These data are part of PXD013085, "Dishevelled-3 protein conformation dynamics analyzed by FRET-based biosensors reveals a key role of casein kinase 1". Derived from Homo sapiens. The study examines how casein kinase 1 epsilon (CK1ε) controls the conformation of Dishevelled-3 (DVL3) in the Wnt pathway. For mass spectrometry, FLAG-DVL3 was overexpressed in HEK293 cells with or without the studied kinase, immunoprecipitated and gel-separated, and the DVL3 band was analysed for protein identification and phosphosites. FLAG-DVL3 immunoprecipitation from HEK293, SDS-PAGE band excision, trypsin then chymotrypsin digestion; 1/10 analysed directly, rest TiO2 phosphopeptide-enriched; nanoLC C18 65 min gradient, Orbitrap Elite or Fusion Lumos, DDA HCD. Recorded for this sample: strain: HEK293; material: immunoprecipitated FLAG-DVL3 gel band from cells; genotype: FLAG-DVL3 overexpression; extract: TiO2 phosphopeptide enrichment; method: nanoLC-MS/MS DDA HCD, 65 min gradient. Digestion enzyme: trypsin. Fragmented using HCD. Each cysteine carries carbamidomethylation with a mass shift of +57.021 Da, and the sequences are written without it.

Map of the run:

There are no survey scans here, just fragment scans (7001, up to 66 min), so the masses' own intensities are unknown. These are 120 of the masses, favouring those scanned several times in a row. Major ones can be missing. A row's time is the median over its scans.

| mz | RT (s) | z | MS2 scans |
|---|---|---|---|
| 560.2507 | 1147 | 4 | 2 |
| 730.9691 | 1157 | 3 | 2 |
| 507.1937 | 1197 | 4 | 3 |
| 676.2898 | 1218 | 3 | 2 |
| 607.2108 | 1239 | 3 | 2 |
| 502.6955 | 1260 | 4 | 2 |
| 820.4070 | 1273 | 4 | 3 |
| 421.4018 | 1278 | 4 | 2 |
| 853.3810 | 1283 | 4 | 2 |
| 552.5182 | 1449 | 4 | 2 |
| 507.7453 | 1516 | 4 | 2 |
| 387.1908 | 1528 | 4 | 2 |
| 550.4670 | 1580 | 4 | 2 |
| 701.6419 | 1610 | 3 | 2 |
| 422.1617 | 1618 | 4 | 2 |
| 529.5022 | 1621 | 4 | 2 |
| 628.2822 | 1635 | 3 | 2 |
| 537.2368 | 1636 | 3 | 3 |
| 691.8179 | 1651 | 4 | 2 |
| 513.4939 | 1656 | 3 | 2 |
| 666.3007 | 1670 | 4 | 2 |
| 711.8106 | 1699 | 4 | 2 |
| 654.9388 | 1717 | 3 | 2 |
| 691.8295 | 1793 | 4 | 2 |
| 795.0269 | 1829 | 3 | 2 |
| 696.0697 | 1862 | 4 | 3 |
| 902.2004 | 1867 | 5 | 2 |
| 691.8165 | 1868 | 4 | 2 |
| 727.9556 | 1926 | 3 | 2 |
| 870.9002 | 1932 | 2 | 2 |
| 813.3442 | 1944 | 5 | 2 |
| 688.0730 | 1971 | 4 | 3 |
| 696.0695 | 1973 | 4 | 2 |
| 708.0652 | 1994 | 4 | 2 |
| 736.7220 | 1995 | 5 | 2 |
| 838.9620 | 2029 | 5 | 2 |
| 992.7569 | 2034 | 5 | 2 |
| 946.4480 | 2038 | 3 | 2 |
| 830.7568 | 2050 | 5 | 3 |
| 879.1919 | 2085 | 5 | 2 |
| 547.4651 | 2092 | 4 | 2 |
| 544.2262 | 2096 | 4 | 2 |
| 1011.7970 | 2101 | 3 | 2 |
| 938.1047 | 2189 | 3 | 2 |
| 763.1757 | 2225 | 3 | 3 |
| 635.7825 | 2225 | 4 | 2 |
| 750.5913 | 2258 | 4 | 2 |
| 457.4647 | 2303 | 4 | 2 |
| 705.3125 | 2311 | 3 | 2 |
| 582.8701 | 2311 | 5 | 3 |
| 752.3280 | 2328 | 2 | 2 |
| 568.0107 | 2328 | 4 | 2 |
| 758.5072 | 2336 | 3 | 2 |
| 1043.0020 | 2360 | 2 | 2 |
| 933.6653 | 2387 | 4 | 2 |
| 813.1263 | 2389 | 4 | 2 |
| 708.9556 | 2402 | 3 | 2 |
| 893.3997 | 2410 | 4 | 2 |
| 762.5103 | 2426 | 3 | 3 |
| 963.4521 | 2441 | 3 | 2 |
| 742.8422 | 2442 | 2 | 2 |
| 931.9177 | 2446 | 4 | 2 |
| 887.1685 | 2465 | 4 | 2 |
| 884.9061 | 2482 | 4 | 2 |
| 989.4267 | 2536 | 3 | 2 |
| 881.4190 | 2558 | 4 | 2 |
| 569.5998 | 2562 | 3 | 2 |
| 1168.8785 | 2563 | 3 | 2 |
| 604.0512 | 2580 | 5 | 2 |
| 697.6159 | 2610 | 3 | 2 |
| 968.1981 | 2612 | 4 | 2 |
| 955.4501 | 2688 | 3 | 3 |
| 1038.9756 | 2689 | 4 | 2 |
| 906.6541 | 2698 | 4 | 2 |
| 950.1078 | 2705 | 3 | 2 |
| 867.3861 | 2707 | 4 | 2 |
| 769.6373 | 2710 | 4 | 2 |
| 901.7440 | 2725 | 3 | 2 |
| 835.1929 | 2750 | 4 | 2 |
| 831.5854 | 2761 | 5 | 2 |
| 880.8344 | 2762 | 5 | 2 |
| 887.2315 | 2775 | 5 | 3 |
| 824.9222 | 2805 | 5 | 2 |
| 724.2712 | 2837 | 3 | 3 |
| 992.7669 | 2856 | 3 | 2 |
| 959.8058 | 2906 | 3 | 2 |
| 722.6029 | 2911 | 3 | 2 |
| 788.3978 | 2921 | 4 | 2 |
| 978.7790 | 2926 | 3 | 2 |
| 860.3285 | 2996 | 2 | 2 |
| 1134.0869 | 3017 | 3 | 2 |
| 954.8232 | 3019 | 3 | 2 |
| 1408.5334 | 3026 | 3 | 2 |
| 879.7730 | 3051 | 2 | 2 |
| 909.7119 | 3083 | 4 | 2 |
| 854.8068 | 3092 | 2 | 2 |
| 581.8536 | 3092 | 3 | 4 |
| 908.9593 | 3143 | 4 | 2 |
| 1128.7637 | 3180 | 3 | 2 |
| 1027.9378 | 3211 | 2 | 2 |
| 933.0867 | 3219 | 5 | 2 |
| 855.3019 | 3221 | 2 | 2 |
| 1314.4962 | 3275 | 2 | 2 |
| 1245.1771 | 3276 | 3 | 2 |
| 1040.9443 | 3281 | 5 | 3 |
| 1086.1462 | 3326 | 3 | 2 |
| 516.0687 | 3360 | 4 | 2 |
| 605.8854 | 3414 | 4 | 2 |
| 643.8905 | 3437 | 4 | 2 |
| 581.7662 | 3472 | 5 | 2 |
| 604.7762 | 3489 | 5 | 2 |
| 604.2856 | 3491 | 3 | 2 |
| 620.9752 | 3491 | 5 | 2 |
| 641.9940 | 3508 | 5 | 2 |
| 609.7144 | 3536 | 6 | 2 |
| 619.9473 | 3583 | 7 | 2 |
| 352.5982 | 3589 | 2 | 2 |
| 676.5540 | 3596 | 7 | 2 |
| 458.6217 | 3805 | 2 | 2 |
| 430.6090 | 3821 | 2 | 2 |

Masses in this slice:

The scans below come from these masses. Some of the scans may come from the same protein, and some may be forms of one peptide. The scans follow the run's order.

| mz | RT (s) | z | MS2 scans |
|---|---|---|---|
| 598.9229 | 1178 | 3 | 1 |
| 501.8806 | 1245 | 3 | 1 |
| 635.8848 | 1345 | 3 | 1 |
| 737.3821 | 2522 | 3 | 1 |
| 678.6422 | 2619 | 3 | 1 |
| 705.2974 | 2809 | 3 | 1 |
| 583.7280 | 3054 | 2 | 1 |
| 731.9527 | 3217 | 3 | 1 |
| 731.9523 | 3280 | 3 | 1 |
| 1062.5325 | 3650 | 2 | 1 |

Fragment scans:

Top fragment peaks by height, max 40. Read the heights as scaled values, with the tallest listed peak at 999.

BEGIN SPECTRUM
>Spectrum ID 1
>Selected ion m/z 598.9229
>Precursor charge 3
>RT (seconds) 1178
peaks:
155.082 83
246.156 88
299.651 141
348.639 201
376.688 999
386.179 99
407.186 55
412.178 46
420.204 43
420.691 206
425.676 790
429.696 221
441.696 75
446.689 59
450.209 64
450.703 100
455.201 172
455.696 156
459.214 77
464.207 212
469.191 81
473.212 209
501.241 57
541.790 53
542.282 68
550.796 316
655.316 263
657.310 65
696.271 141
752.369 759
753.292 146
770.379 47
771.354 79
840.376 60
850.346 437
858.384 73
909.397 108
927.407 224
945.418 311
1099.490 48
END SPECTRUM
Candidate sequences:
1. GPHHLDNSSPGPGS(ph)EAR (99%)
Matched peaks:
| m/z | ion |
|---|---|
| 246.156 | y2 |
| 696.271 | y6 |
| 348.639 | y6++ |
| 753.292 | y7 |
| 850.346 | y8 |
| 425.676 | y8++ |
| 469.191 | y9++ |
| 155.082 | b2 |
| 542.282 | b5 |
| 657.310 | b6 |
| 771.354 | b7 |
| 386.179 | b7++ |
| 858.384 | b8 |
| 429.696 | b8++ |
| 945.418 | b9 |
| 473.212 | b9++ |
| 1099.490 | b11 |
| 501.241 | y5-H3PO4 |
| 299.651 | y6-H3PO4++ |
| 655.316 | y7-H3PO4 |
| 752.369 | y8-H3PO4 |
| 376.688 | y8-H3PO4++ |
| 420.204 | y9-H3PO4++ |
| 840.376 | b8-H2O |
| 420.691 | b8-H2O++ |
| 927.407 | b9-H2O |
| 464.207 | b9-H2O++ |

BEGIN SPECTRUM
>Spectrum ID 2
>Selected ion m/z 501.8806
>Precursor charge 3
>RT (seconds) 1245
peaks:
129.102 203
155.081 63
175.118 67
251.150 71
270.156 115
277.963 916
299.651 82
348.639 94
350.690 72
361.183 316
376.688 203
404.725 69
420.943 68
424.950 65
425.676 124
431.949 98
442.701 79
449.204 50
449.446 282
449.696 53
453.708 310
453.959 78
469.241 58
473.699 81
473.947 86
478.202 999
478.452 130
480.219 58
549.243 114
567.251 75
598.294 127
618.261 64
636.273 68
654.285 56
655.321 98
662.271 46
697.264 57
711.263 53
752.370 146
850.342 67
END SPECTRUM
Compared with scan 1, the neutral mass is about 291.13 Da lighter. The peaks in common include that scan's y6++, y8 and y8++. Shifted by that mass: that scan's b5 to 251.150 (b2 here), b7 to 480.219 (b4 here), b8 to 567.251 (b5 here), b9 to 654.285 (b6 here).
Candidate sequences:
1. HLDNSSPGPGS(ph)EAR (99%)
Matched peaks:
| m/z | ion |
|---|---|
| 175.118 | y1 |
| 348.639 | y6++ |
| 850.342 | y8 |
| 425.676 | y8++ |
| 251.150 | b2 |
| 480.219 | b4 |
| 567.251 | b5 |
| 654.285 | b6 |
| 598.294 | y6-H3PO4 |
| 299.651 | y6-H3PO4++ |
| 752.370 | y8-H3PO4 |
| 376.688 | y8-H3PO4++ |
| 549.243 | b5-H2O |
| 636.273 | b6-H2O |

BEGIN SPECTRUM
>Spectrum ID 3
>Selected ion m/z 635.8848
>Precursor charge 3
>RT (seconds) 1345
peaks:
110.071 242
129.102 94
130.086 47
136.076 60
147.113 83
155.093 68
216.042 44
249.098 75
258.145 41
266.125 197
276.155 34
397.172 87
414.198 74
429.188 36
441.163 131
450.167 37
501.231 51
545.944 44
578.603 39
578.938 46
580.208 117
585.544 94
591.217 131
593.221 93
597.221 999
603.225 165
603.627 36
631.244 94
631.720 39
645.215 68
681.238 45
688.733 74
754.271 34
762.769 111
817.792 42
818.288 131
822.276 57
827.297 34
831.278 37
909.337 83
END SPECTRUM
Candidate sequences:
1. HQYSDYDY(ph)HSSS(ph)EK (40%)
2. HQYSDYDY(ph)HSS(ph)SEK (40%)
3. HQYSDYDY(ph)HS(ph)SSEK (15%)
Matched peaks (first sequence):
| m/z | ion |
|---|---|
| 147.113 | y1 |
| 276.155 | y2 |
| 754.271 | y6 |
| 266.125 | b2 |
| 429.188 | b3 |
| 631.244 | b5 |
| 909.337 | b7 |
| 645.215 | b9++ |
| 688.733 | b10++ |
| 129.102 | y1-H2O |
| 130.086 | y1-NH3 |
| 258.145 | y2-H2O |
| 450.167 | y7-H3PO4++ |
| 249.098 | b2-NH3 |
| 831.278 | b13-H3PO4++ |
| 603.225 | prec-H3PO4+++ |
| 110.071 | imm H |
| 136.076 | imm Y |
| 216.042 | imm Y(ph) |

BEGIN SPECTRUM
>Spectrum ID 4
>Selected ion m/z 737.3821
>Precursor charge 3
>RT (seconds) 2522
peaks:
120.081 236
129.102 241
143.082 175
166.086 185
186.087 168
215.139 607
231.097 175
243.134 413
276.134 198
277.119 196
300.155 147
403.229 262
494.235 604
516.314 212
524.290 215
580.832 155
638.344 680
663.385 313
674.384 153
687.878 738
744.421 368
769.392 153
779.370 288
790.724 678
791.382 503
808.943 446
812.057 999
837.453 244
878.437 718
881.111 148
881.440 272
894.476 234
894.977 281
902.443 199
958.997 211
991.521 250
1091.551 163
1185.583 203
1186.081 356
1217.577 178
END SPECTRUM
Candidate sequences:
1. IQVRLGEHNIDVLEGNEQF (98%)
Matched peaks:
| m/z | ion |
|---|---|
| 166.086 | y1 |
| 524.290 | b9++ |
| 580.832 | b10++ |
| 638.344 | b11++ |
| 687.878 | b12++ |
| 744.421 | b13++ |
| 808.943 | b14++ |
| 837.453 | b15++ |
| 894.476 | b16++ |
| 958.997 | b17++ |
| 276.134 | y2-H2O |
| 277.119 | y2-NH3 |
| 300.155 | int. LGE |
| 494.235 | int. EHNI |
| 120.081 | imm F |
| 894.977 | b16++ isotope |

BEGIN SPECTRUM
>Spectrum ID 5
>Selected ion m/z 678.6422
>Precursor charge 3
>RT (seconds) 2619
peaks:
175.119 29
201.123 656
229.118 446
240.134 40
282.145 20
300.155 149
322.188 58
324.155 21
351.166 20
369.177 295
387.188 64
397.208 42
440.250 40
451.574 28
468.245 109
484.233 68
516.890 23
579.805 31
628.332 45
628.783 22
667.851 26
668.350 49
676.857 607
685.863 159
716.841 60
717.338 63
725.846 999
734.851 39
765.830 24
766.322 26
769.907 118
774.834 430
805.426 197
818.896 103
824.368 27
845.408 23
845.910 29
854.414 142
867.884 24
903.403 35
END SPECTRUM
Candidate sequences:
1. DLASVPPELTAS(ph)RQS(ph)FR (40%)
2. DLASVPPELT(ph)ASRQS(ph)FR (30%)
3. DLASVPPELT(ph)AS(ph)RQSFR (20%)
Matched peaks (first sequence):
| m/z | ion |
|---|---|
| 175.119 | y1 |
| 322.188 | y2 |
| 774.834 | y12++ |
| 824.368 | y13++ |
| 867.884 | y14++ |
| 903.403 | y15++ |
| 229.118 | b2 |
| 300.155 | b3 |
| 387.188 | b4 |
| 725.846 | y12-H3PO4++ |
| 765.830 | y12-H2O++ |
| 766.322 | y12-NH3++ |
| 818.896 | y14-H3PO4++ |
| 854.414 | y15-H3PO4++ |
| 282.145 | b3-H2O |
| 369.177 | b4-H2O |
| 468.245 | b5-H2O |
| 201.123 | a2 |
| 324.155 | int. PPE |

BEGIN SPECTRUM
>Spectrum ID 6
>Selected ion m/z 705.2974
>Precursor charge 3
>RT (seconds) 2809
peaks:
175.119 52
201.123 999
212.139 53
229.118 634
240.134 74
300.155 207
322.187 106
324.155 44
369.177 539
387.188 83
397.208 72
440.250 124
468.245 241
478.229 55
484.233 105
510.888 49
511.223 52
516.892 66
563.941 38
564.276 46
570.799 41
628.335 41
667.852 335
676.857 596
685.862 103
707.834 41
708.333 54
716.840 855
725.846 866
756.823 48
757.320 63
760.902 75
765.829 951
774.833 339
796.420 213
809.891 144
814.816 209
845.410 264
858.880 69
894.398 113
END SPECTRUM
Candidate sequences:
1. DLAS(ph)VPPELTAS(ph)RQS(ph)FR (25%)
2. DLAS(ph)VPPELT(ph)ASRQS(ph)FR (25%)
3. DLAS(ph)VPPELT(ph)AS(ph)RQSFR (20%)
4. DLASVPPELT(ph)AS(ph)RQS(ph)FR (15%)
Matched peaks (first sequence):
| m/z | ion |
|---|---|
| 175.119 | y1 |
| 322.187 | y2 |
| 774.833 | y12++ |
| 229.118 | b2 |
| 300.155 | b3 |
| 564.276 | y9-H3PO4++ |
| 725.846 | y12-H3PO4++ |
| 765.829 | y12-H2O++ |
| 858.880 | y14-H3PO4++ |
| 894.398 | y15-H3PO4++ |
| 369.177 | b4-H3PO4 |
| 468.245 | b5-H3PO4 |
| 201.123 | a2 |
| 324.155 | int. PPE |

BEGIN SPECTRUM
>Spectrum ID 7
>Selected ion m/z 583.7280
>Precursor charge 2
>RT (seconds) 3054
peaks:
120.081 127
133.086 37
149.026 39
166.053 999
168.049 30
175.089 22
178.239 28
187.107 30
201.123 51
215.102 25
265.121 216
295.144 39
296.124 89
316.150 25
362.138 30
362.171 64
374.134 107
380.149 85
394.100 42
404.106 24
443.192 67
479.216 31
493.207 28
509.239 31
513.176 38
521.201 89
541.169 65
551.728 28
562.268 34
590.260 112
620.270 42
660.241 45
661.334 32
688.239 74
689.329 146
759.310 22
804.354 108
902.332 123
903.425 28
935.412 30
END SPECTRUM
Candidate sequences:
1. PS(ph)EFFVDVM(ox) (99%)
Matched peaks:
| m/z | ion |
|---|---|
| 166.053 | y1 |
| 265.121 | y2 |
| 380.149 | y3 |
| 479.216 | y4 |
| 394.100 | b3 |
| 541.169 | b4 |
| 688.239 | b5 |
| 902.332 | b7 |
| 201.123 | y2-CH4SO |
| 316.150 | y3-CH4SO |
| 362.138 | y3-H2O |
| 296.124 | b3-H3PO4 |
| 443.192 | b4-H3PO4 |
| 590.260 | b5-H3PO4 |
| 689.329 | b6-H3PO4 |
| 804.354 | b7-H3PO4 |
| 903.425 | b8-H3PO4 |
| 513.176 | a4 |
| 660.241 | a5 |
| 551.728 | prec-CH4SO++ |
| 187.107 | int. VD-CO |
| 215.102 | int. VD |
| 295.144 | int. FF |
| 362.171 | int. FVD |
| 509.239 | int. FFVD |
| 120.081 | imm F |

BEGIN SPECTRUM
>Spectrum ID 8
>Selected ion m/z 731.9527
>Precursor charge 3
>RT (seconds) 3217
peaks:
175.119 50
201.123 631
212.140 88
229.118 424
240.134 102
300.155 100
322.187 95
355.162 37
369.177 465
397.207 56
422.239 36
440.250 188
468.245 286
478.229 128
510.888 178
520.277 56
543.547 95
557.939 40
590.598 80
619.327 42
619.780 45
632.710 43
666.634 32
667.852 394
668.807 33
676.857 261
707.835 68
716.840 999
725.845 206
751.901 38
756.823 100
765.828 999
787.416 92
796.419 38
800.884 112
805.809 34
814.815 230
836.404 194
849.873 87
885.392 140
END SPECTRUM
Candidate sequences:
1. DLAS(ph)VPPELT(ph)AS(ph)RQS(ph)FR (90%)
Matched peaks:
| m/z | ion |
|---|---|
| 175.119 | y1 |
| 322.187 | y2 |
| 814.815 | y12++ |
| 229.118 | b2 |
| 300.155 | b3 |
| 765.828 | y12-H3PO4++ |
| 805.809 | y12-H2O++ |
| 369.177 | b4-H3PO4 |
| 468.245 | b5-H3PO4 |
| 201.123 | a2 |

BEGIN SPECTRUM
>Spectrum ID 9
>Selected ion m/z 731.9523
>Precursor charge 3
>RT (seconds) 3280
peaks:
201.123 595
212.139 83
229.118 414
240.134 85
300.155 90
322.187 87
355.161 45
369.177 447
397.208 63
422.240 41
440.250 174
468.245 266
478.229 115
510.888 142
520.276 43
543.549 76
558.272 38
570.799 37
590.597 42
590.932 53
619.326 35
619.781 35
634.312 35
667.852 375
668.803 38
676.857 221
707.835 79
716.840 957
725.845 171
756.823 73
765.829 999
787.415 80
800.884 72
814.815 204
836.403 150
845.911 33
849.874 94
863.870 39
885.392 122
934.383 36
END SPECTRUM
The same precursor as scan 8. Shared peaks include that scan's b2, b3, y2 and y12++.
Candidate sequences:
1. DLAS(ph)VPPELT(ph)AS(ph)RQS(ph)FR (90%)
Matched peaks:
| m/z | ion |
|---|---|
| 322.187 | y2 |
| 814.815 | y12++ |
| 229.118 | b2 |
| 300.155 | b3 |
| 765.829 | y12-H3PO4++ |
| 934.383 | y15-H3PO4++ |
| 369.177 | b4-H3PO4 |
| 468.245 | b5-H3PO4 |
| 201.123 | a2 |

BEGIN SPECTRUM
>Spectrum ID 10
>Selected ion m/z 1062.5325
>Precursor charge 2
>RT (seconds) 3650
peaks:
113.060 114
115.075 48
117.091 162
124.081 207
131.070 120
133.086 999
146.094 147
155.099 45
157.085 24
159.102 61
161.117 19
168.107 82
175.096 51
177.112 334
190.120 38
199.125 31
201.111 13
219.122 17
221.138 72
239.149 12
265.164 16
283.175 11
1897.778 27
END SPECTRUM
Candidate sequences: no confident match

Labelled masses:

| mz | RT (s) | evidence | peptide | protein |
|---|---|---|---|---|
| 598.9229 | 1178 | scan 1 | GPHHLDNSSPGPGS(ph)EAR | ATXN2L |
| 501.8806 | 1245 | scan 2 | HLDNSSPGPGS(ph)EAR | ATXN2L |
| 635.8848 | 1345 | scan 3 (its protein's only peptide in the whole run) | HQYSDYDY(ph)HSSS(ph)EK (site uncertain) | TJP2 (rests on one peptide) |
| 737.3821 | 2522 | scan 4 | IQVRLGEHNIDVLEGNEQF | Trypsin (P00761) of Sus scrofa, a contaminant |
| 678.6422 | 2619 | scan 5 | DLASVPPELTAS(ph)RQS(ph)FR (site uncertain) | DVL3 |
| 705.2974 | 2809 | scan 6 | DLAS(ph)VPPELTAS(ph)RQS(ph)FR (site uncertain) | DVL3 |
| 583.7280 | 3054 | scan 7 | PS(ph)EFFVDVM(ox) | DVL3 (or a close relative) |
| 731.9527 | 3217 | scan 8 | DLAS(ph)VPPELT(ph)AS(ph)RQS(ph)FR | DVL3 |
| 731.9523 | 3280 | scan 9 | DLAS(ph)VPPELT(ph)AS(ph)RQS(ph)FR | DVL3 |
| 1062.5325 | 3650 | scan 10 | no label | - |

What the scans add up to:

- Scans 1 and 2: 2 peptides of Ataxin-2-like protein (ATXN2L, Q8WWM7). These scans cover residues 383-399 of its 1075 residues.
- Scans 5, 6, 7, 8 and 9: 2 peptides of Segment polarity protein dishevelled homolog DVL-3 (DVL3, Q92997). These scans cover residues 686-702 and 708-716 of its 716 residues. 1 of the peptides could also come from a close relative.